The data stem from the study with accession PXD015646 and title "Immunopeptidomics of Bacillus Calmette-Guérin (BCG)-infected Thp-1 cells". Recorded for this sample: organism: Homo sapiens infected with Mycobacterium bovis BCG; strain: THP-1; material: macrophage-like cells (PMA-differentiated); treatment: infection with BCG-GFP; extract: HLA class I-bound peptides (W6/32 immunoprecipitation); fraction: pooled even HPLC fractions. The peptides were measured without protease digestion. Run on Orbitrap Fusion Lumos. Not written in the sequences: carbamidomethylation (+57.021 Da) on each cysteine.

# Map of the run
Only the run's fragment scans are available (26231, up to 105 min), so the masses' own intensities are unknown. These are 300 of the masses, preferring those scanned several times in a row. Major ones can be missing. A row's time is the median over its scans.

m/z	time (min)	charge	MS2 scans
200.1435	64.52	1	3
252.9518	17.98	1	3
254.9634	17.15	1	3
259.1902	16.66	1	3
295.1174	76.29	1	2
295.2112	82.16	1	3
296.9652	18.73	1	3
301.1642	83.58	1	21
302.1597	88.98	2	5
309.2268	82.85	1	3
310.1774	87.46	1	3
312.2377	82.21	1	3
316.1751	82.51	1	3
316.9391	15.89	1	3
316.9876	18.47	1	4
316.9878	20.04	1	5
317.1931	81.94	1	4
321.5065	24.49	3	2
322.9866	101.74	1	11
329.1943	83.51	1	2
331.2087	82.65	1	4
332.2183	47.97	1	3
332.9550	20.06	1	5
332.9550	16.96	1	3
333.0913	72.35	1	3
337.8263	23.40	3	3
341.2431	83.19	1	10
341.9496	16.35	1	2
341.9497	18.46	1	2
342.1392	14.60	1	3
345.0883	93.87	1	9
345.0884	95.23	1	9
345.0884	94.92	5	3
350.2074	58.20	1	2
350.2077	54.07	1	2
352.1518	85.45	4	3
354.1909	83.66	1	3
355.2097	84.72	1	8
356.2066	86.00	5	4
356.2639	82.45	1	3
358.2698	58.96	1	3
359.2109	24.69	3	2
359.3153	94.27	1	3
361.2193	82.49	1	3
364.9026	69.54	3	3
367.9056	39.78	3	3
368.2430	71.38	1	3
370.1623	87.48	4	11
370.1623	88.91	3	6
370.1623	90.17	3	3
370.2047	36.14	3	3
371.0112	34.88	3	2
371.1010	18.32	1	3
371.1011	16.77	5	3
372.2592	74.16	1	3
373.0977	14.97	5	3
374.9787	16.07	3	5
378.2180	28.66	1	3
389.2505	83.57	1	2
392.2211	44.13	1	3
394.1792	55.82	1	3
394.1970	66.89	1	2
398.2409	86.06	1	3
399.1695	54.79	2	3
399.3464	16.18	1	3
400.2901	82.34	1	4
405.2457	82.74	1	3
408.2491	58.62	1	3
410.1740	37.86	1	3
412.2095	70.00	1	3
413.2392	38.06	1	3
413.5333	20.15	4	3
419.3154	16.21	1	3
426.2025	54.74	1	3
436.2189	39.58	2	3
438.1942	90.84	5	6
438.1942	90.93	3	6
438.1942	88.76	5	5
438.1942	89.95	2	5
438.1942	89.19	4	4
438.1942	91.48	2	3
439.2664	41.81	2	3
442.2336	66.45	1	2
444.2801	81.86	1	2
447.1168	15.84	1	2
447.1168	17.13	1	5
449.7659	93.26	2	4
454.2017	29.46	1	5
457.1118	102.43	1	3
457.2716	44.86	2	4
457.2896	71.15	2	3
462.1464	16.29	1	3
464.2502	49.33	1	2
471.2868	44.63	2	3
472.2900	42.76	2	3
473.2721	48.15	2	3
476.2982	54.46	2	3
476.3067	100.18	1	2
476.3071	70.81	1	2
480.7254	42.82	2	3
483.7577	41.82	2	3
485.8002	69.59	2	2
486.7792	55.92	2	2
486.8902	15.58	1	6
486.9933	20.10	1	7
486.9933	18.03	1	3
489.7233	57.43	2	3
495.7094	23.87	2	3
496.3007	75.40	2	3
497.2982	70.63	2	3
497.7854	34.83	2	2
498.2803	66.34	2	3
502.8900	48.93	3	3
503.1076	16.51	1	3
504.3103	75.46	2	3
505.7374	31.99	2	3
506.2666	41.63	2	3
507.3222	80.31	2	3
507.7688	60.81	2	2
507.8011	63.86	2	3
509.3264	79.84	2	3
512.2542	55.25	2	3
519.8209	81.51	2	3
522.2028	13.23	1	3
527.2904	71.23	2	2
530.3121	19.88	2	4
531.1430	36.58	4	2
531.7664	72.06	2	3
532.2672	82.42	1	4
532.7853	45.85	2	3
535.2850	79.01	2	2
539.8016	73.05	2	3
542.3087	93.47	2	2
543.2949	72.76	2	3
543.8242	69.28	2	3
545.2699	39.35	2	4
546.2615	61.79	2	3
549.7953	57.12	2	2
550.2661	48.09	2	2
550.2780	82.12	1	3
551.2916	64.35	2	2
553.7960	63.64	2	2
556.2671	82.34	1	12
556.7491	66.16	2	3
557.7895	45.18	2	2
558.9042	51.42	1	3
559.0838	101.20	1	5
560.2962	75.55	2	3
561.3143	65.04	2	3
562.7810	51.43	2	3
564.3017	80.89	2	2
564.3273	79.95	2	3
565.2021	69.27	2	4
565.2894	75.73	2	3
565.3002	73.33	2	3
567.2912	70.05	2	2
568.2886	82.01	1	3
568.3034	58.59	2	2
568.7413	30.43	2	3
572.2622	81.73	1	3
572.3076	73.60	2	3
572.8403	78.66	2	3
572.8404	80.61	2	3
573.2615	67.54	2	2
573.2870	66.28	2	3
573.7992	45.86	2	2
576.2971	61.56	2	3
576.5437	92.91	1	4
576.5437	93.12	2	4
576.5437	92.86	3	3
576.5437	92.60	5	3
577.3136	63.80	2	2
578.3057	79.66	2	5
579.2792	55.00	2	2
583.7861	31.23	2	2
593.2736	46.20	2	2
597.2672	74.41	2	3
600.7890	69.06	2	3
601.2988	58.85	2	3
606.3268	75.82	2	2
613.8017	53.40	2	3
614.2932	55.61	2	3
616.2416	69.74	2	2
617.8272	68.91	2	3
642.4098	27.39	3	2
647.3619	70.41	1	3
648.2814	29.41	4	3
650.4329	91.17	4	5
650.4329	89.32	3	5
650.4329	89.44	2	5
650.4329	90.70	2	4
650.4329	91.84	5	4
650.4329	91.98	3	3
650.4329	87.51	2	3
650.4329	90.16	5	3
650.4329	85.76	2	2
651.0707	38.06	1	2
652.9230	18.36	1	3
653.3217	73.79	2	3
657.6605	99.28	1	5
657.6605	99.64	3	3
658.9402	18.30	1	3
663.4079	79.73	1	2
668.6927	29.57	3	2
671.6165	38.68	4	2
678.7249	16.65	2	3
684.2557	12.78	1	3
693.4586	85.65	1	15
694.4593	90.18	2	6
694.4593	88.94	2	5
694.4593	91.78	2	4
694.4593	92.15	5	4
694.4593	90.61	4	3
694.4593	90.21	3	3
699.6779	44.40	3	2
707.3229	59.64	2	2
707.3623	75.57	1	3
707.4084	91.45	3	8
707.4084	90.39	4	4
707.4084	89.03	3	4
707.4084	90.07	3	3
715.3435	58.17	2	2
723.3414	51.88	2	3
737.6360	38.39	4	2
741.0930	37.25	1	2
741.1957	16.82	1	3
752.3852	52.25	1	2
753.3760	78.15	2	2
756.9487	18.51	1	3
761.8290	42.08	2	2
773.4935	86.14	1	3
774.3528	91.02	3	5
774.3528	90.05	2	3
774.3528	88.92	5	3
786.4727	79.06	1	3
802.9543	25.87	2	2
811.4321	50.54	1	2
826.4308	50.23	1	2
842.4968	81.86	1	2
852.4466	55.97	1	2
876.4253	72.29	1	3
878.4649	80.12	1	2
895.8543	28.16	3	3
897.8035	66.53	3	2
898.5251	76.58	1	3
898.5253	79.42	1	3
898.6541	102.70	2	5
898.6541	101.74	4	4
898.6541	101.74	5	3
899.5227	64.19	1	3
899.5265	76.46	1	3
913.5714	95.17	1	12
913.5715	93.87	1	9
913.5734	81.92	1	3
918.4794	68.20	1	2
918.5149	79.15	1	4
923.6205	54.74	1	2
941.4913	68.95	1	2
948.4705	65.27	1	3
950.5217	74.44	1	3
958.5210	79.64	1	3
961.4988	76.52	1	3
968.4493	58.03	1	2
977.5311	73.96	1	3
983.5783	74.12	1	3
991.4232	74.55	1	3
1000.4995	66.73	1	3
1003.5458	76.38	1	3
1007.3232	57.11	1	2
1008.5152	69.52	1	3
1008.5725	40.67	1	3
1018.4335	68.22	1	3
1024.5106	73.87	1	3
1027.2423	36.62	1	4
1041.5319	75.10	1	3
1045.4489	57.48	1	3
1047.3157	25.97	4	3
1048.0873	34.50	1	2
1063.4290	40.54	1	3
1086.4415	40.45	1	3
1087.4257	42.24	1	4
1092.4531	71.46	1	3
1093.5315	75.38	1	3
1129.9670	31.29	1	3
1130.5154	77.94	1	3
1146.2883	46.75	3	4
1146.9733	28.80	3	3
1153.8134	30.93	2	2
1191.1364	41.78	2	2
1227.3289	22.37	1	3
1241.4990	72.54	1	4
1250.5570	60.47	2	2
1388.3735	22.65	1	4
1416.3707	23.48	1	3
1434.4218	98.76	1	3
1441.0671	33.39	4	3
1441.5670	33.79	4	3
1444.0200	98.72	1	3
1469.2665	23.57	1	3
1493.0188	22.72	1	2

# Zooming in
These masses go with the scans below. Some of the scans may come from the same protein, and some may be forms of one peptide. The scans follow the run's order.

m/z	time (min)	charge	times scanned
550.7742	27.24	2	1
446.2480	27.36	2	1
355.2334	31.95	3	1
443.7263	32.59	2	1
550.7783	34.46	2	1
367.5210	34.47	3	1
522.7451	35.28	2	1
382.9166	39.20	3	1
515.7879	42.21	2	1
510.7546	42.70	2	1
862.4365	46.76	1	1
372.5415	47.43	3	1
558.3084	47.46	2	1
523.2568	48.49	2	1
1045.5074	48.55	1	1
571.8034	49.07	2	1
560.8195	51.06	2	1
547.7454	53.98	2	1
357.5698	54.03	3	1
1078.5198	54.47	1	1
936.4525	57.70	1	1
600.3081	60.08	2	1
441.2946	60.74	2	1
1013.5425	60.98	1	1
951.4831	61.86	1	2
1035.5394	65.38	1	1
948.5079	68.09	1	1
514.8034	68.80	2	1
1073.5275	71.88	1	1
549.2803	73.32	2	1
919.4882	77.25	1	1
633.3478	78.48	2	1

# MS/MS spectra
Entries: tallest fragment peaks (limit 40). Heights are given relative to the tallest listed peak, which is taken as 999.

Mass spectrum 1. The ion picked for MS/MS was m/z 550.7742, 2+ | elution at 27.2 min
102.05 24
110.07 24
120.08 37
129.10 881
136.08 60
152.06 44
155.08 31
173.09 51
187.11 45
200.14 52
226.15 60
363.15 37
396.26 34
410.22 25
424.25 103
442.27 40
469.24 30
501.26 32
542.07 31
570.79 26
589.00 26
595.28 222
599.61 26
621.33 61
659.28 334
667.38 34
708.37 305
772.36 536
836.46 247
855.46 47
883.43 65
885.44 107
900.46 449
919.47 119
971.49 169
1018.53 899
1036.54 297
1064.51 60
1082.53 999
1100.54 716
Explained peaks: y(5) = 659.28 | y(6) = 772.36 | y(7) = 900.46 | y(8) = 971.49 | b(4) = 442.27 | b(8) = 919.47 | y(5)-64 = 595.28 | y(6)-64 = 708.37 | y(7)-64 = 836.46 | y(7)-17 = 883.43 | b(4)-18 = 424.25 | b(6)-18 = 667.38 | b(8)-64 = 855.46 | a(1) = 102.05 | a(2) = 173.09 | precursor = 1100.54 | Imm-Y = 136.08
Peptide matches: {"EAKLSRM[Oxidation]SY": "very strong, 99%"}
From: Solute carrier family 35 member F5 (SLC35F5, Q8WV83, Homo sapiens)

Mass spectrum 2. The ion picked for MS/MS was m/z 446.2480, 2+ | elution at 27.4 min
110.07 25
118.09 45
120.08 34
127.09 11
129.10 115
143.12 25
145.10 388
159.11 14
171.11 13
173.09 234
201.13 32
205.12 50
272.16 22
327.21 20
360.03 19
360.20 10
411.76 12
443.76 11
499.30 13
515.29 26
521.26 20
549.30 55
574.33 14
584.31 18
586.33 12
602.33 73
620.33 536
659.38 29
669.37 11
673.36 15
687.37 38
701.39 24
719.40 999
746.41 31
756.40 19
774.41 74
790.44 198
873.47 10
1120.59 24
Explained peaks: none made
Peptide matches: none found

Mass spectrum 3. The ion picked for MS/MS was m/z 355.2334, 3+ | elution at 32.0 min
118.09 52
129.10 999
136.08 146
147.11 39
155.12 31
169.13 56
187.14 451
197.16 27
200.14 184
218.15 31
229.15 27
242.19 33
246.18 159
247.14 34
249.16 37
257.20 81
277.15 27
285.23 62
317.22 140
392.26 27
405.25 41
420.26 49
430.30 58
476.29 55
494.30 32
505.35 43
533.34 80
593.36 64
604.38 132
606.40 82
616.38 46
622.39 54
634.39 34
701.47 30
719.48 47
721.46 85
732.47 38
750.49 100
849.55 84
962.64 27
Explained peaks: y(1) = 118.09 | y(2) = 246.18 | y(3) = 317.22 | y(4) = 430.30 | y(5) = 593.36 | y(6) = 721.46 | y(7) = 849.55 | y(8) = 962.64 | b(5) = 634.39 | y(2)-17 = 229.15 | b(5)-18 = 616.38 | a(2) = 187.14 | a(5) = 606.40 | int KYI = 405.25 | int KKY = 420.26 | int KYIA = 476.29 | int LKKY = 533.34 | Imm-Y = 136.08
Peptide matches: {"TLKKYIAKV": "very strong, 99%"}
From: Ankyrin repeat domain-containing protein 45 (ANKRD45, Q5TZF3, Homo sapiens)

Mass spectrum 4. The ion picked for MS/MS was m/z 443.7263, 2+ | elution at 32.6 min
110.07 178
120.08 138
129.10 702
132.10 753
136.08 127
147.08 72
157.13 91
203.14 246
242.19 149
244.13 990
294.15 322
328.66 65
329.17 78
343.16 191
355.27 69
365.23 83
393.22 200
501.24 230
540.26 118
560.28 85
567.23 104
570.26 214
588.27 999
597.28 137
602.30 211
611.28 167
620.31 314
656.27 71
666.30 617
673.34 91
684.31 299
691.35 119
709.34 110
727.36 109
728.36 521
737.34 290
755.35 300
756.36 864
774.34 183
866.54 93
Explained peaks: y(1) = 132.10 | y(2) = 203.14 | b(3) = 294.15 | b(4) = 393.22 | b(5) = 540.26 | b(6) = 597.28 | b(7) = 684.31 | b(8) = 755.35 | b(7)-64 = 620.31 | b(7)-18 = 666.30 | b(8)-64 = 691.35 | b(8)-18 = 737.34 | a(2) = 129.10 | a(4) = 365.23 | a(8) = 727.36 | Imm-H = 110.07
Peptide matches: {"VGHVM[Oxidation]GSAL": "very strong, 98%"}
From: Coiled-coil-helix-coiled-coil-helix domain-containing protein 10, mitochondrial (CHCHD10, Q8WYQ3, Homo sapiens)

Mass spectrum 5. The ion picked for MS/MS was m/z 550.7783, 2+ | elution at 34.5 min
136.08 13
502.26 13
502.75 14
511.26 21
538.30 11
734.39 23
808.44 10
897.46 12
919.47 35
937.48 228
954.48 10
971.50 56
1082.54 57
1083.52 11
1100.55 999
Explained peaks: y(4) = 538.30 | y(8) = 971.50 | b(8) = 919.47 | y(6)-17 = 734.39 | y(7)-17 = 897.46 | y(8)-17 = 954.48 | precursor = 1100.55 | Imm-Y = 136.08
Peptide matches: {"EGYGRSLRY": "strong, 90%"}
From: Anaphase-promoting complex subunit 5 (ANAPC5, Q9UJX4, Homo sapiens)

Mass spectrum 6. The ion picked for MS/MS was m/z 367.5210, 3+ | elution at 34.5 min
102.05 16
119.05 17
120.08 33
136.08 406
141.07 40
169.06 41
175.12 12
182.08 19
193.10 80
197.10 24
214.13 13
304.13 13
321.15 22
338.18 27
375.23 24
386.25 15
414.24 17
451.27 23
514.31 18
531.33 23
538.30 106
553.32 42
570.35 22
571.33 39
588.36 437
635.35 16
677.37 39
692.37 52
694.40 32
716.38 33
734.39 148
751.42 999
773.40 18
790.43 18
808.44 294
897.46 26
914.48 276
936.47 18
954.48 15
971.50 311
Explained peaks: y(1) = 182.08 | y(2) = 338.18 | y(3) = 451.27 | y(4) = 538.30 | y(5) = 694.40 | y(6) = 751.42 | y(7) = 914.48 | y(8) = 971.50 | y(2)-17 = 321.15 | y(5)-17 = 677.37 | y(6)-17 = 734.39 | y(7)-17 = 897.46 | y(8)-17 = 954.48 | b(2)-18 = 169.06 | a(1) = 102.05 | int GR = 214.13 | int GRSL = 414.24 | Imm-Y = 136.08
Peptide matches: {"EGYGRSLRY": "very strong, 99%"}
From: Anaphase-promoting complex subunit 5 (ANAPC5, Q9UJX4, Homo sapiens)

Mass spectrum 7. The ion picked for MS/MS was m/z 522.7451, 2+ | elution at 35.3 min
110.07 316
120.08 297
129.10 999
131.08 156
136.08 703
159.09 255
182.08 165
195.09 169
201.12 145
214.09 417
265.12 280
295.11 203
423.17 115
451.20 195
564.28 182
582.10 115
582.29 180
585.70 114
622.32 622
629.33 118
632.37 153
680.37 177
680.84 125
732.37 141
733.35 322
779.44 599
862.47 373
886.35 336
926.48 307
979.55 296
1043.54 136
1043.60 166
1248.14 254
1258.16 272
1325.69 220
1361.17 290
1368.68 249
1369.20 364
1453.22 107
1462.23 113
Explained peaks: y(1) = 182.08 | y(6) = 622.32 | b(2) = 295.11 | b(3) = 423.17 | y(7)-18 = 732.37 | y(7)-17 = 733.35 | Imm-F = 120.08 | Imm-Y = 136.08
Peptide matches: {"FM[Oxidation]QPGGTKY": "moderate, 75%", "other": "very weak, 25%"}
From: Zinc finger CCHC domain-containing protein 17 (ZCCHC17, Q9NP64, Homo sapiens), if the peptide is right

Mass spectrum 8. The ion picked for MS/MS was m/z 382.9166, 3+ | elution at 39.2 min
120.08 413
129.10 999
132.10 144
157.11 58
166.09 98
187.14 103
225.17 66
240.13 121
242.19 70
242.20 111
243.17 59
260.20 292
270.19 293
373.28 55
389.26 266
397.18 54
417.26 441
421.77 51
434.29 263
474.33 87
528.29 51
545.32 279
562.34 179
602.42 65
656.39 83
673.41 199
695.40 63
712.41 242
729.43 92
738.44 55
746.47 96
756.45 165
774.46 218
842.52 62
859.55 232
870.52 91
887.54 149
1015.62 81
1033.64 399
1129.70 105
Explained peaks: y(1) = 132.10 | y(2) = 260.20 | y(3) = 373.28 | y(3)(2+) = 187.14 | y(4) = 474.33 | y(5) = 602.42 | b(2) = 270.19 | b(3) = 417.26 | b(4) = 545.32 | b(5) = 673.41 | b(6) = 774.46 | b(7) = 887.54 | y(2)-18 = 242.19 | y(2)-17 = 243.17 | b(4)-17 = 528.29 | b(5)-17 = 656.39 | b(6)-18 = 756.45 | b(7)-17 = 870.52 | a(2) = 242.20 | a(3) = 389.26 | a(6) = 746.47 | a(7) = 859.55 | Imm-F = 120.08
Peptide matches: {"RLFQKTLKL": "very strong, 99%"}
From: FIGNL1-interacting regulator of recombination and mitosis (FIRRM, Q9NSG2, Homo sapiens)

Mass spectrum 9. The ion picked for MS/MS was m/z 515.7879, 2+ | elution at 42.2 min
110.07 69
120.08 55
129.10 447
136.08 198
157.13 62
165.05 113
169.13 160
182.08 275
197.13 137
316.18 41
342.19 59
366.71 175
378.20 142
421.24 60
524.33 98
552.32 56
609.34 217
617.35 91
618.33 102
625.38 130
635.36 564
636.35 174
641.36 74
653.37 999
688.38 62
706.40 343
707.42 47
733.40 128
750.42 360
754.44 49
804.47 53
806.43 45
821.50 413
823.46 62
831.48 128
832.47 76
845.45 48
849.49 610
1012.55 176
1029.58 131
Explained peaks: y(1) = 182.08 | y(3) = 378.20 | b(3) = 342.19 | b(5) = 552.32 | b(6) = 653.37 | b(7) = 750.42 | b(8) = 849.49 | b(6)-18 = 635.36 | b(6)-17 = 636.35 | b(7)-17 = 733.40 | b(7)-18(2+) = 366.71 | b(8)-18 = 831.48 | b(8)-17 = 832.47 | a(5) = 524.33 | a(6) = 625.38 | a(8) = 821.50 | int PV-28 = 169.13 | int PV = 197.13 | Imm-Y = 136.08
Peptide matches: {"QGRPITPVY": "very strong, 99%"}
From: RNA-binding protein 47 (RBM47, A0AV96, Homo sapiens)

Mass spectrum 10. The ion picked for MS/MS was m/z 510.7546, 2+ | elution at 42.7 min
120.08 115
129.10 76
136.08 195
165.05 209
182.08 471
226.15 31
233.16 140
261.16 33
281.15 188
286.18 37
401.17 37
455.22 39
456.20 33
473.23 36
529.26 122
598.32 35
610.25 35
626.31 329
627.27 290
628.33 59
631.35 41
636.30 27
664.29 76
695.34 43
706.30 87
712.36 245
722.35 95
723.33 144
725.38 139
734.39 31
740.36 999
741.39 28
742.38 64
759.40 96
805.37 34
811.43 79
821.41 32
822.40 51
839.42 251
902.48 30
Explained peaks: y(1) = 182.08 | y(2) = 281.15 | b(4) = 455.22 | b(6) = 627.27 | b(7) = 740.36 | b(8) = 839.42 | b(6)-17 = 610.25 | b(7)-18 = 722.35 | b(7)-17 = 723.33 | b(8)-18 = 821.41 | b(8)-17 = 822.40 | a(7) = 712.36 | a(8) = 811.43 | int PK = 226.15 | int DDGI = 401.17 | int PKDDGI = 626.31 | Imm-Y = 136.08
Peptide matches: {"NPKDDGIVY": "very strong, 99%"}
From: Paired immunoglobulin-like type 2 receptor alpha (PILRA, Q9UKJ1, Homo sapiens)

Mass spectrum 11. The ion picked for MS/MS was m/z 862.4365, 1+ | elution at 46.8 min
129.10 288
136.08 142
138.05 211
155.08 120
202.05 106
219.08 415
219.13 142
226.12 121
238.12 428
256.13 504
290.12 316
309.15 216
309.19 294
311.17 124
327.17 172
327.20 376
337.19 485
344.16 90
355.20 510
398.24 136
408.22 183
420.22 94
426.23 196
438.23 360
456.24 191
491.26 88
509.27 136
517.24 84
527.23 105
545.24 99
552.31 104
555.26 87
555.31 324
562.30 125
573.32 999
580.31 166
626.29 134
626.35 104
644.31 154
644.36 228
Explained peaks: y(2) = 219.13 | y(6) = 573.32 | y(7) = 644.36 | b(2) = 219.08 | b(3) = 290.12 | b(6) = 545.24 | b(7) = 644.31 | y(6)-18 = 555.31 | y(7)-18 = 626.35 | b(2)-64 = 155.08 | b(3)-64 = 226.12 | b(6)-18 = 527.23 | b(7)-64 = 580.31 | b(7)-18 = 626.29 | a(6) = 517.24 | int PGT-18 = 238.12 | int PGT = 256.13 | int APGT = 327.17 | int PGTV = 355.20 | int PGTVT = 456.24
Peptide matches: {"AM[Oxidation]APGTVTV": "very strong, 98%"}
From: Zinc finger protein ZFAT (ZFAT, Q9P243, Homo sapiens)

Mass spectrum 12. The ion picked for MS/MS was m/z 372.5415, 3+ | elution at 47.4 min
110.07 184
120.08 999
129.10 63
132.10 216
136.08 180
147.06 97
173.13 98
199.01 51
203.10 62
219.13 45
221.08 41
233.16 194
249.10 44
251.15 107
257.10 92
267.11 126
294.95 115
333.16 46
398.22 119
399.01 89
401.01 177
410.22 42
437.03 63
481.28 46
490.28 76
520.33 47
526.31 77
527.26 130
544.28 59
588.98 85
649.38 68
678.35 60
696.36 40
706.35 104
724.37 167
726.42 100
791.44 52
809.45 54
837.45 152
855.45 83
Explained peaks: y(1) = 132.10 | y(2) = 219.13 | y(7) = 855.45 | b(3) = 398.22 | b(4) = 527.26 | y(7)-18 = 837.45 | a(2) = 233.16 | int HE-18 = 249.10 | int LH = 251.15 | int HE = 267.11 | Imm-H = 110.07 | Imm-F = 120.08
Peptide matches: {"FLHEKLESL": "very strong, 99%"}
From: Ras GTPase-activating protein 1 (RASA1, P20936, Homo sapiens)

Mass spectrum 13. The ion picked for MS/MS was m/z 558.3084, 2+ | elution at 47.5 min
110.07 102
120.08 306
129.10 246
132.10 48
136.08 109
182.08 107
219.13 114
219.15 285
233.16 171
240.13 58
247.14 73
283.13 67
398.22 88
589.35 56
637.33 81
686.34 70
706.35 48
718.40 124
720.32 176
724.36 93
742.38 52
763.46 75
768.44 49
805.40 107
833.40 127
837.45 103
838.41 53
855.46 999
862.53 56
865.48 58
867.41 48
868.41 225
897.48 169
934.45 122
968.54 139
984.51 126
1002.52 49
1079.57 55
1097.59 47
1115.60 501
The same neutral mass as scan 12, at another charge and at about the same time. Shared peaks include that scan's b(3), y(1), y(2) and y(7).
Explained peaks: y(1) = 132.10 | y(2) = 219.13 | y(5) = 589.35 | y(6) = 718.40 | y(7) = 855.46 | y(8) = 968.54 | b(3) = 398.22 | b(6) = 768.44 | b(7) = 897.48 | b(8) = 984.51 | y(7)-18 = 837.45 | a(2) = 233.16 | precursor = 1115.60 | Imm-H = 110.07 | Imm-F = 120.08
Peptide matches: {"FLHEKLESL": "very strong, 99%"}
From: Ras GTPase-activating protein 1 (RASA1, P20936, Homo sapiens)

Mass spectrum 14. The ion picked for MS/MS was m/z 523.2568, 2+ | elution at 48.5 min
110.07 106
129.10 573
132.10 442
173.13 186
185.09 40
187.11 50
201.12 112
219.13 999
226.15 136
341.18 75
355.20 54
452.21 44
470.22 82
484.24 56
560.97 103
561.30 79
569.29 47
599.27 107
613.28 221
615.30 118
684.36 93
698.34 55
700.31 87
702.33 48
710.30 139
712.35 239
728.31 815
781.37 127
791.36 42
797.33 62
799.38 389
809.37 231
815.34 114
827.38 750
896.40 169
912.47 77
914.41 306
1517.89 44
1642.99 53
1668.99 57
Explained peaks: y(1) = 132.10 | y(2) = 219.13 | b(3) = 341.18 | b(4) = 470.22 | b(5) = 599.27 | b(6) = 728.31 | b(7) = 827.38 | b(8) = 914.41 | y(2)-18 = 201.12 | y(8)-18 = 912.47 | b(4)-18 = 452.21 | b(6)-18 = 710.30 | b(7)-18 = 809.37 | b(8)-18 = 896.40 | a(2) = 185.09 | a(6) = 700.31 | a(7) = 799.38 | int VS = 187.11 | int PK = 226.15 | int PKE = 355.20 | int PKEE = 484.24 | int PKEEE = 613.28 | int PKEEEV = 712.35
Peptide matches: {"DPKEEEVSL": "very strong, 99%"}
From: Actin-binding protein WASF2 (WASF2, Q9Y6W5, Homo sapiens)

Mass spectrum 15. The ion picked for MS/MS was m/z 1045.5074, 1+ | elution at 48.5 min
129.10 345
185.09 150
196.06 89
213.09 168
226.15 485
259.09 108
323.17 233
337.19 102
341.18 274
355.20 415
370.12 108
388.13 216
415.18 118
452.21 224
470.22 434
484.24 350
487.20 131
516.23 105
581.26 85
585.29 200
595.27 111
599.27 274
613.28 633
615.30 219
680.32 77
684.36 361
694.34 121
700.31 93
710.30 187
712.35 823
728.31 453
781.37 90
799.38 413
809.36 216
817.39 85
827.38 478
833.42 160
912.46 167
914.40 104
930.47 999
Same neutral mass as scan 14, at another charge and at about the same time. Shared peaks include scan 14's b(3), b(4), b(5), b(6), b(7) and b(8).
Explained peaks: y(7) = 833.42 | y(8) = 930.47 | b(2) = 213.09 | b(3) = 341.18 | b(4) = 470.22 | b(5) = 599.27 | b(6) = 728.31 | b(7) = 827.38 | b(8) = 914.40 | y(8)-18 = 912.46 | b(4)-18 = 452.21 | b(5)-18 = 581.26 | b(6)-18 = 710.30 | b(7)-18 = 809.36 | a(2) = 185.09 | a(6) = 700.31 | a(7) = 799.38 | int PK = 226.15 | int EE = 259.09 | int PKE-18 = 337.19 | int PKE = 355.20 | int EEE-18 = 370.12 | int EEE = 388.13 | int PKEE = 484.24 | int EEEV = 487.20 | int KEEE = 516.23 | int PKEEE = 613.28 | int PKEEEV = 712.35
Peptide matches: {"DPKEEEVSL": "very strong, 99%"}
From: Actin-binding protein WASF2 (WASF2, Q9Y6W5, Homo sapiens)

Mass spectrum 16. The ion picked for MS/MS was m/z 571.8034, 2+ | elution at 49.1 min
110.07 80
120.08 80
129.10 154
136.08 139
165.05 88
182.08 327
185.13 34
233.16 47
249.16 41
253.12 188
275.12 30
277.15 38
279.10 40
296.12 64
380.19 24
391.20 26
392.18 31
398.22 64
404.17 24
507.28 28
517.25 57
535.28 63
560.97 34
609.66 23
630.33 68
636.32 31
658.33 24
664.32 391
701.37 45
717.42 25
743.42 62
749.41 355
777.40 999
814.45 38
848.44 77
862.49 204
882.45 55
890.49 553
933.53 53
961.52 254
Explained peaks: y(1) = 182.08 | y(2) = 253.12 | y(7) = 882.45 | b(3) = 398.22 | b(4) = 535.28 | b(5) = 664.32 | b(6) = 777.40 | b(7) = 890.49 | b(8) = 961.52 | a(2) = 233.16 | a(4) = 507.28 | a(5) = 636.32 | a(6) = 749.41 | a(7) = 862.49 | a(8) = 933.53 | int LA = 185.13 | int HH = 275.12 | int HEL = 380.19 | int HHE = 404.17 | int IHHE = 517.25 | Imm-H = 110.07 | Imm-F = 120.08 | Imm-Y = 136.08
Peptide matches: {"FIHHELLAY": "very strong, 99%"}
From: Dynamin-2 (DNM2, P50570, Homo sapiens)

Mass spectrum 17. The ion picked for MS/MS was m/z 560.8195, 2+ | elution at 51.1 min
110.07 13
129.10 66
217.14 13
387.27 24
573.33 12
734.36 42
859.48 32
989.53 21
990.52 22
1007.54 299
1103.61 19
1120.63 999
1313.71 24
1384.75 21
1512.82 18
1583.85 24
Explained peaks: y(3) = 387.27 | y(5) = 573.33 | y(8) = 1007.54 | b(6) = 734.36 | b(8) = 989.53 | y(7)-17 = 859.48 | y(8)-17 = 990.52 | a(2) = 217.14 | precursor = 1120.63
Peptide matches: {"IMFRGEVRL": "very strong, 99%"}
From: Ras GTPase-activating protein-binding protein 1 (G3BP1, Q13283, Homo sapiens) (or a close relative)

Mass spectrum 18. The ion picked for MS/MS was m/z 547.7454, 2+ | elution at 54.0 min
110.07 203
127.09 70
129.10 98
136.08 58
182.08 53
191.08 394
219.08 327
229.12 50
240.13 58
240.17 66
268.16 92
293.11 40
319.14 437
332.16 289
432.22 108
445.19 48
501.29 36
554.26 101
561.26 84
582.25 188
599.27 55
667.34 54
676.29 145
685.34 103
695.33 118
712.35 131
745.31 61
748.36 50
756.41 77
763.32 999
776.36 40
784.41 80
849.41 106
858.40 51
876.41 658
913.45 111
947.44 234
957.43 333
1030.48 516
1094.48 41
Explained peaks: y(1) = 182.08 | y(2) = 319.14 | y(3) = 432.22 | y(4) = 561.26 | y(5) = 676.29 | y(6) = 763.32 | y(7) = 876.41 | y(8) = 947.44 | b(2) = 219.08 | b(3) = 332.16 | y(6)-18 = 745.31 | y(7)-18 = 858.40 | b(3)-64 = 268.16 | b(6)-64 = 599.27 | b(7)-64 = 712.35 | b(8)-64 = 849.41 | a(2) = 191.08 | precursor = 1094.48 | int ISDE = 445.19 | Imm-H = 110.07 | Imm-Y = 136.08
Peptide matches: {"M[Oxidation]AISDELHY": "very strong, 99%"}
From: Vacuolar protein sorting-associated protein 35 (VPS35, Q96QK1, Homo sapiens)

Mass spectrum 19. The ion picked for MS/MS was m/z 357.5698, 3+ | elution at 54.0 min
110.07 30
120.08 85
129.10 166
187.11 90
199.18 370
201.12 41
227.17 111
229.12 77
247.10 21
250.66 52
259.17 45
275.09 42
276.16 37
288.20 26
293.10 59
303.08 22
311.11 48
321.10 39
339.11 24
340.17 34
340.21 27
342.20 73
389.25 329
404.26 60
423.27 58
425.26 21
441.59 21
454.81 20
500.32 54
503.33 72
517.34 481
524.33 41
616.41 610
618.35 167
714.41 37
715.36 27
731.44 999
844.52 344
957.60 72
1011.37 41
Explained peaks: y(2) = 288.20 | y(3) = 389.25 | y(4) = 517.34 | y(4)(2+) = 259.17 | y(5) = 616.41 | y(6) = 731.44 | y(7) = 844.52 | y(8) = 957.60 | b(2) = 227.17 | y(4)-17 = 500.32 | y(4)-17(2+) = 250.66 | y(6)-17 = 714.41 | a(2) = 199.18 | int LD-28 = 201.12 | int LD = 229.12 | int LLD = 342.20
Peptide matches: {"ILLDVKTRL": "very strong, 99%"}
From: Keratin, type I cytoskeletal 14 (KRT14, P02533, Homo sapiens) (or a close relative), a common contaminant

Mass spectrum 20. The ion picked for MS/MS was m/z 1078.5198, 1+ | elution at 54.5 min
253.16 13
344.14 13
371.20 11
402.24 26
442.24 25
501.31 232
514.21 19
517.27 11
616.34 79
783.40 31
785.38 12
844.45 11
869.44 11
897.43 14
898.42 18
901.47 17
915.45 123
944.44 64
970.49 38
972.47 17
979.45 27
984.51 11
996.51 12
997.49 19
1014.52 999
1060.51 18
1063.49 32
Explained peaks: y(4) = 501.31 | y(5) = 616.34 | y(7) = 844.45 | b(5)-64 = 514.21 | b(7)-64 = 783.40 | precursor-64 = 1014.52 | precursor-18 = 1060.51
Peptide matches: {"SM[Oxidation]LDDLRNV": "strong, 90%"}
From: Integrin beta-2 (ITGB2, P05107, Homo sapiens)

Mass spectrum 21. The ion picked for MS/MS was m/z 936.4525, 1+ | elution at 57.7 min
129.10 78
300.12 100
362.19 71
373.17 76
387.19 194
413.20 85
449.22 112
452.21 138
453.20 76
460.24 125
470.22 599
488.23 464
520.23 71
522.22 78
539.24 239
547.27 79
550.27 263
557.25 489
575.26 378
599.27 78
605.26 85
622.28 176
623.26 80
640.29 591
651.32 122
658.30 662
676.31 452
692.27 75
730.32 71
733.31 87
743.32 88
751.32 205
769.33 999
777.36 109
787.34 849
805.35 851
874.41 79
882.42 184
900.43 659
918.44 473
Explained peaks: y(3) = 362.19 | y(4) = 449.22 | y(5) = 550.27 | y(6) = 651.32 | b(4) = 387.19 | b(5) = 488.23 | b(6) = 575.26 | b(7) = 676.31 | b(8) = 805.35 | b(5)-18 = 470.22 | b(6)-18 = 557.25 | b(7)-18 = 658.30 | b(8)-18 = 787.34 | a(5) = 460.24 | a(6) = 547.27 | a(8) = 777.36 | precursor-18 = 918.44
Peptide matches: {"GLDTTSTEL": "very strong, 99%"}
From: Eukaryotic translation initiation factor 6 (EIF6, P56537, Homo sapiens)

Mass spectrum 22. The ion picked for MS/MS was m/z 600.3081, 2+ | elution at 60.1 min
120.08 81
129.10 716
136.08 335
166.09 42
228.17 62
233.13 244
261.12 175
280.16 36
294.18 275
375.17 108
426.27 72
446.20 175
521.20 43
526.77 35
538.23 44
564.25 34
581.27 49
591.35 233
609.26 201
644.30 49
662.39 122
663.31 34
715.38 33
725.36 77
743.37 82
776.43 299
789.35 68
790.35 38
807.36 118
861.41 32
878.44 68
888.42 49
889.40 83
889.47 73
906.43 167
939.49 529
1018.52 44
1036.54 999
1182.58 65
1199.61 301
Explained peaks: y(1) = 166.09 | y(2) = 294.18 | y(5) = 591.35 | y(6) = 662.39 | y(7) = 776.43 | y(8) = 939.49 | y(9) = 1036.54 | b(2) = 261.12 | b(4) = 538.23 | b(5) = 609.26 | b(7) = 807.36 | b(8) = 906.43 | b(4)-17 = 521.20 | b(7)-18 = 789.35 | b(8)-18 = 888.42 | b(8)-17 = 889.40 | a(2) = 233.13 | a(5) = 581.27 | a(8) = 878.44 | precursor = 1199.61 | int VK = 228.17 | int PYN = 375.17 | int PTVK = 426.27 | int PYNA = 446.20 | int PYNAPT = 644.30 | Imm-F = 120.08 | Imm-Y = 136.08
Peptide matches: {"YPYNAPTVKF": "very strong, 99%"}
From: Ubiquitin-conjugating enzyme E2 C (UBE2C, O00762, Homo sapiens)

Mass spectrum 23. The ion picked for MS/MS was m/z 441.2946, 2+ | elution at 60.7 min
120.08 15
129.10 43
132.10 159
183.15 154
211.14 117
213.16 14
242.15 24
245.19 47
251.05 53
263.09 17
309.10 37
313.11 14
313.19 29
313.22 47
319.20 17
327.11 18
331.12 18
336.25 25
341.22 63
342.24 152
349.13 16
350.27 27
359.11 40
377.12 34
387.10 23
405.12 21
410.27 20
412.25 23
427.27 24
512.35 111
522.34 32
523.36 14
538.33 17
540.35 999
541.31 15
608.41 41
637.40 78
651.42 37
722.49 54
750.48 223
Explained peaks: y(1) = 132.10 | y(2) = 245.19 | y(3) = 342.24 | b(3) = 313.22 | b(6) = 540.35 | b(7) = 637.40 | b(7)(2+) = 319.20 | b(8) = 750.48 | b(6)-18 = 522.34 | a(6) = 512.35 | a(8) = 722.49 | int PL-28 = 183.15 | int PL = 211.14 | int AIG = 242.15 | int AIGA = 313.19 | int IGAV = 341.22
Peptide matches: {"KAIGAVPLI": "weak, 50%", "LKANLPLL": "weak, 40%"}
Another sequence also explains some of the peaks.
From: Cathepsin D (CTSD, P07339, Homo sapiens), if the peptide is right

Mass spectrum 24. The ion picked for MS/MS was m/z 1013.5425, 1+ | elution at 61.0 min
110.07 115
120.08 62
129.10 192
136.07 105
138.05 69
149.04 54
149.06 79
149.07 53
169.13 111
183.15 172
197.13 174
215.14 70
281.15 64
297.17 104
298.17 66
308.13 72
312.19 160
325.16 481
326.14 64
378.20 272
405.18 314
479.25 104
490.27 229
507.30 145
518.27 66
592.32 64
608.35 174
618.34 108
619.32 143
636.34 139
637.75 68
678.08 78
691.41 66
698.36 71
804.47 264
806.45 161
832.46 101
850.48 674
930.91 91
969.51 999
Against scan 9, the neutral mass is about 17.03 Da lighter. Recurring here: scan 9's y(3). Shifted by that mass: that scan's b(3) to 325.16, b(6) to 636.34, b(8) to 832.46.
Explained peaks: y(2) = 281.15 | y(3) = 378.20 | y(4) = 479.25 | b(3) = 325.16 | b(6) = 636.34 | b(8) = 832.46 | b(4)-17 = 405.18 | b(5)-17 = 518.27 | b(6)-18 = 618.34 | b(6)-17 = 619.32 | a(3) = 297.17 | a(6) = 608.35 | a(8) = 804.47 | int TPV = 298.17 | int PIT = 312.19 | Imm-Y = 136.07
Peptide matches: {"[Gln->pyro-Glu]-QGRPITPVY": "very strong, 99%"}
From: RNA-binding protein 47 (RBM47, A0AV96, Homo sapiens)

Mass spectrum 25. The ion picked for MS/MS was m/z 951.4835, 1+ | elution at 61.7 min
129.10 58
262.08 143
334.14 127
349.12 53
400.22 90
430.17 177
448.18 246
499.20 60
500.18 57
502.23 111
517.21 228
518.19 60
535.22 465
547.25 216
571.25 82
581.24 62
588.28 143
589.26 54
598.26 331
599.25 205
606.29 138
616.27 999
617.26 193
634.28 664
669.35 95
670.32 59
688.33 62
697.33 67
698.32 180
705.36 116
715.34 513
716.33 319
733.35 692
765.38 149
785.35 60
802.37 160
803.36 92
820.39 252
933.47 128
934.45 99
Explained peaks: y(7) = 765.38 | b(3) = 334.14 | b(4) = 448.18 | b(5) = 535.22 | b(6) = 634.28 | b(7) = 733.35 | b(8) = 820.39 | b(4)-18 = 430.17 | b(5)-18 = 517.21 | b(5)-17 = 518.19 | b(6)-18 = 616.27 | b(6)-17 = 617.26 | b(7)-64 = 669.35 | b(7)-18 = 715.34 | b(7)-17 = 716.33 | b(8)-18 = 802.37 | b(8)-17 = 803.36 | a(6) = 606.29 | a(7) = 705.36 | precursor-18 = 933.47 | precursor-17 = 934.45 | int M[Oxidation]N = 262.08 | int M[Oxidation]NS = 349.12 | int NSVV = 400.22
Peptide matches: {"SVM[Oxidation]NSVVSL": "very strong, 99%"}
From: Eukaryotic translation initiation factor 3 subunit M (EIF3M, Q7L2H7, Homo sapiens)

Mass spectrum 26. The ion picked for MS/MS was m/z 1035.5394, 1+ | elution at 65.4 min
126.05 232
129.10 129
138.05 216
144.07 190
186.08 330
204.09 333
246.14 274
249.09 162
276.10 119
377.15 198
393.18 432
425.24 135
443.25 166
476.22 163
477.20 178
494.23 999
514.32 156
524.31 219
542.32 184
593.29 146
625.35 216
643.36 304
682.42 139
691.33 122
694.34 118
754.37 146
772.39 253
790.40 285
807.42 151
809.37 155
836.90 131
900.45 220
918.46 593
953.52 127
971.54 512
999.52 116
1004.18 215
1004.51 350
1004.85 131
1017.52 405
Explained peaks: y(2) = 246.14 | y(3) = 393.18 | y(4) = 494.23 | y(5) = 593.29 | y(6) = 694.34 | y(7) = 809.37 | b(4) = 443.25 | b(5) = 542.32 | b(6) = 643.36 | b(7) = 790.40 | b(8) = 918.46 | y(4)-18 = 476.22 | y(4)-17 = 477.20 | b(4)-18 = 425.24 | b(5)-18 = 524.31 | b(6)-18 = 625.35 | b(7)-18 = 772.39 | b(8)-18 = 900.45 | a(5) = 514.32 | precursor-64 = 971.54 | precursor-18 = 1017.52 | int TM[Oxidation] = 249.09 | int M[Oxidation]Q = 276.10 | int TM[Oxidation]Q = 377.15
Peptide matches: {"LLDTVTM[Oxidation]QV": "very strong, 99%"}
From: Coatomer subunit gamma-1 (COPG1, Q9Y678, Homo sapiens)

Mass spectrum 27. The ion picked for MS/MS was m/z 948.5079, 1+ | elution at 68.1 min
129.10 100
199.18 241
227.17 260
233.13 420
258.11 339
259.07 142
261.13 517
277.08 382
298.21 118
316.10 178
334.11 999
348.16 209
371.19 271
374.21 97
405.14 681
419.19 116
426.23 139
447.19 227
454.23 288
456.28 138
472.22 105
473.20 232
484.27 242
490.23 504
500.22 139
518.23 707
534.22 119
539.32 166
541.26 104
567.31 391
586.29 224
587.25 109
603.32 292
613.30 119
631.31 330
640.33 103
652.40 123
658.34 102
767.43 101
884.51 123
Explained peaks: b(2) = 227.17 | b(3) = 298.21 | b(5) = 484.27 | b(6) = 631.31 | b(6)-64 = 567.31 | b(6)-18 = 613.30 | b(8)-64 = 767.43 | a(2) = 199.18 | a(5) = 456.28 | a(6) = 603.32 | precursor-64 = 884.51
Peptide matches: {"ILAGEM[Oxidation]LSV": "strong, 90%"}
From: T-complex protein 1 subunit gamma (CCT3, P49368, Homo sapiens)

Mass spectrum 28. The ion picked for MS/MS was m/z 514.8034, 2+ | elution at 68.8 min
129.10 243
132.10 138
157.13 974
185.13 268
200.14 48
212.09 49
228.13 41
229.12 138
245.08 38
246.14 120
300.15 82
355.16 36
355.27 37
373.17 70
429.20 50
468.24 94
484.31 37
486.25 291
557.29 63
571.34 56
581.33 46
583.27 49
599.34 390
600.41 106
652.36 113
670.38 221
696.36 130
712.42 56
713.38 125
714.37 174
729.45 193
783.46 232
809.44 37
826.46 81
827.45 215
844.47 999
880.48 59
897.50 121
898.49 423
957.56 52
Explained peaks: y(1) = 132.10 | y(2) = 246.14 | y(5) = 600.41 | y(6) = 729.45 | y(7) = 844.47 | y(8) = 957.56 | b(2) = 185.13 | b(3) = 300.15 | b(4) = 429.20 | b(5) = 557.29 | b(6) = 670.38 | b(7) = 783.46 | b(8) = 897.50 | y(2)-18 = 228.13 | y(2)-17 = 229.12 | y(6)-17 = 712.42 | y(7)-18 = 826.46 | y(7)-17 = 827.45 | b(6)-18 = 652.36 | b(8)-17 = 880.48 | a(2) = 157.13 | int DE = 245.08 | int DEK-18 = 355.16 | int KLL = 355.27 | int DEK = 373.17 | int EKLL = 484.31 | int LDEK = 486.25
Peptide matches: {"ALDEKLLNI": "very strong, 99%"}
From: Cleavage and polyadenylation specificity factor subunit 1 (CPSF1, Q10570, Homo sapiens)

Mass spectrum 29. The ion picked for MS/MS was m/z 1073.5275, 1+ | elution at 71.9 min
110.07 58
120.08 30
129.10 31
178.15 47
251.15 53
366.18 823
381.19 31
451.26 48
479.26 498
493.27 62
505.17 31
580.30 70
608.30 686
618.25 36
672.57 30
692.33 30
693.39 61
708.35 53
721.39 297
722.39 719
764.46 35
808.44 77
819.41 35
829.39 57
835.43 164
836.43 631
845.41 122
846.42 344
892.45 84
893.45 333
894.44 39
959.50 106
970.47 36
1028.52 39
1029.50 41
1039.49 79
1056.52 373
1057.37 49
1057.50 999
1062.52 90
Explained peaks: y(6) = 708.35 | y(7) = 845.41 | b(3) = 366.18 | b(4) = 479.26 | b(5) = 608.30 | b(6) = 721.39 | b(7) = 835.43 | b(8) = 892.45 | a(4) = 451.26 | a(5) = 580.30 | a(6) = 693.39 | int LH = 251.15 | int LHIE = 493.27 | Imm-H = 110.07
Peptide matches: {"DLHIELNGY": "very strong, 99%"}
From: CASP8 and FADD-like apoptosis regulator (CFLAR, O15519, Homo sapiens)

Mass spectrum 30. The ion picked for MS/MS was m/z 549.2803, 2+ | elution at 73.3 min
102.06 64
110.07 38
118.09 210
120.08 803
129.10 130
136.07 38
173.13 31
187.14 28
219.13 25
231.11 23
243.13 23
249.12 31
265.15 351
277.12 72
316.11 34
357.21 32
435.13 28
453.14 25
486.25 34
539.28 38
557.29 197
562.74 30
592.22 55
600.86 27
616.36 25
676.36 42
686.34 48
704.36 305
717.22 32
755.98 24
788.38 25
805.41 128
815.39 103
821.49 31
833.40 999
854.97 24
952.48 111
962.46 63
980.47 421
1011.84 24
Explained peaks: y(1) = 118.09 | y(2) = 265.15 | b(3) = 357.21 | b(4) = 486.25 | b(5) = 557.29 | b(6) = 704.36 | b(7) = 833.40 | b(8) = 980.47 | b(5)-18 = 539.28 | b(6)-18 = 686.34 | b(7)-18 = 815.39 | b(8)-18 = 962.46 | a(6) = 676.36 | a(7) = 805.41 | a(8) = 952.48 | int FE-28 = 249.12 | int FE = 277.12 | int DEA = 316.11 | Imm-E = 102.06 | Imm-F = 120.08
Peptide matches: {"KLDEAFEFV": "very strong, 99%"}
From: Dual specificity protein phosphatase 1 (DUSP1, P28562, Homo sapiens)

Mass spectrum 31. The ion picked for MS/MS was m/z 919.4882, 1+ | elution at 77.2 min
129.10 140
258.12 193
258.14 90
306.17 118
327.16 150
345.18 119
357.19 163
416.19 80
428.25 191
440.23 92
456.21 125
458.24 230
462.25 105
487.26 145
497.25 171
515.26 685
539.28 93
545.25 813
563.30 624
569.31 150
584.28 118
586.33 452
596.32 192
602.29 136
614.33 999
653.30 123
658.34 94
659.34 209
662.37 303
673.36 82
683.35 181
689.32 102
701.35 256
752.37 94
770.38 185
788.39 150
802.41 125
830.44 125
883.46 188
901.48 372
Explained peaks: y(3) = 306.17 | y(5) = 462.25 | y(6) = 563.30 | y(7) = 662.37 | b(2) = 258.12 | b(3) = 357.19 | b(4) = 458.24 | b(5) = 515.26 | b(6) = 614.33 | b(8) = 788.39 | b(4)-18 = 440.23 | b(5)-18 = 497.25 | b(6)-18 = 596.32 | b(7)-18 = 683.35 | b(8)-18 = 770.38 | a(5) = 487.26 | a(6) = 586.33 | precursor-18 = 901.48 | int VTG = 258.14 | int TGVS = 345.18
Peptide matches: {"WAVTGVSSL": "very strong, 98%"}
From: N-terminal kinase-like protein (SCYL1, Q96KG9, Homo sapiens)

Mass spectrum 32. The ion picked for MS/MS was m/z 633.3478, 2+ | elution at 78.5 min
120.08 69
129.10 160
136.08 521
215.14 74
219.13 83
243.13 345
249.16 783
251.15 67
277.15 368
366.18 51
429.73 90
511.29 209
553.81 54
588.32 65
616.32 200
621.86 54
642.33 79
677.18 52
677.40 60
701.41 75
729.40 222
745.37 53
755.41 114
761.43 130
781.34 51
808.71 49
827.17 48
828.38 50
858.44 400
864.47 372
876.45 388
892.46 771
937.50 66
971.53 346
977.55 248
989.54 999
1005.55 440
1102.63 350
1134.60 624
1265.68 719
Explained peaks: y(4) = 511.29 | y(6) = 761.43 | y(7) = 876.45 | y(8) = 989.54 | y(9) = 1102.63 | b(2) = 277.15 | b(5) = 642.33 | b(6) = 755.41 | b(7) = 892.46 | b(8) = 1005.55 | b(9) = 1134.60 | y(2)-18 = 243.13 | y(7)-18 = 858.44 | y(7)-18(2+) = 429.73 | y(8)-18 = 971.53 | a(2) = 249.16 | a(7) = 864.47 | a(8) = 977.55 | precursor = 1265.68 | int HL = 251.15 | int LDH = 366.18 | Imm-Y = 136.08
Peptide matches: {"YLLDHLHLEL": "very strong, 99%"}
From: Ubiquitin carboxyl-terminal hydrolase 3 (USP3, Q9Y6I4, Homo sapiens)

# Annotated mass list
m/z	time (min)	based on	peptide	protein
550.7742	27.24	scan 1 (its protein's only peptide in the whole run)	EAKLSRM[Oxidation]SY	SLC35F5 (rests on one peptide)
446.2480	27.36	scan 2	unlabelled	-
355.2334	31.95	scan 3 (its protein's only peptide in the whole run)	TLKKYIAKV	ANKRD45 (rests on one peptide)
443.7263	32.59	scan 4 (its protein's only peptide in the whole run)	VGHVM[Oxidation]GSAL	CHCHD10 (rests on one peptide)
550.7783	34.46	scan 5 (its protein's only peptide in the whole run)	EGYGRSLRY	ANAPC5 (rests on one peptide)
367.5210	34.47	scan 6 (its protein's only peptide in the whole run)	EGYGRSLRY	ANAPC5 (rests on one peptide)
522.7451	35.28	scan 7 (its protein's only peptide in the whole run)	FM[Oxidation]QPGGTKY (uncertain)	ZCCHC17, if the peptide is right (rests on one peptide)
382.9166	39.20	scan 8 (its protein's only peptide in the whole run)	RLFQKTLKL	FIRRM (rests on one peptide)
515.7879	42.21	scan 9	QGRPITPVY	RBM47
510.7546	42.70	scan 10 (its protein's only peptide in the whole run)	NPKDDGIVY	PILRA (rests on one peptide)
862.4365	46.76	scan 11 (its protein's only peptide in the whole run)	AM[Oxidation]APGTVTV	ZFAT (rests on one peptide)
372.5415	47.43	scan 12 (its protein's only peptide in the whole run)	FLHEKLESL	RASA1 (rests on one peptide)
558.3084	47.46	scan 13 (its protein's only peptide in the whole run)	FLHEKLESL	RASA1 (rests on one peptide)
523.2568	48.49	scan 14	DPKEEEVSL	WASF2
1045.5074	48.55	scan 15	DPKEEEVSL	WASF2
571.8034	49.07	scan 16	FIHHELLAY	DNM2
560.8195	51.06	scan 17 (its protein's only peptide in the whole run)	IMFRGEVRL	G3BP1 (or a close relative) (rests on one peptide)
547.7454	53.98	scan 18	M[Oxidation]AISDELHY	VPS35
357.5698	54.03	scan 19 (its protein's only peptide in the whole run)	ILLDVKTRL	KRT14 (or a close relative), a contaminant (rests on one peptide)
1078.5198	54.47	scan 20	SM[Oxidation]LDDLRNV	ITGB2
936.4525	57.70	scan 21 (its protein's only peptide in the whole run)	GLDTTSTEL	EIF6 (rests on one peptide)
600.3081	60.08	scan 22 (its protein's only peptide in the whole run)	YPYNAPTVKF	UBE2C (rests on one peptide)
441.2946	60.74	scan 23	KAIGAVPLI (only a guess)	CTSD, if the peptide is right
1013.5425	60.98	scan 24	[Gln->pyro-Glu]-QGRPITPVY	RBM47
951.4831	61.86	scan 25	SVM[Oxidation]NSVVSL	EIF3M
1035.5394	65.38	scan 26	LLDTVTM[Oxidation]QV	COPG1
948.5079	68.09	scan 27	ILAGEM[Oxidation]LSV	CCT3
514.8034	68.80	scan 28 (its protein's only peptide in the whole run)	ALDEKLLNI	CPSF1 (rests on one peptide)
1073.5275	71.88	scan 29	DLHIELNGY	CFLAR
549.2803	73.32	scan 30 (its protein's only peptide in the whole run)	KLDEAFEFV	DUSP1 (rests on one peptide)
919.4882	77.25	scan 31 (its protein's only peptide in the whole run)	WAVTGVSSL	SCYL1 (rests on one peptide)
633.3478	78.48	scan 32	YLLDHLHLEL	USP3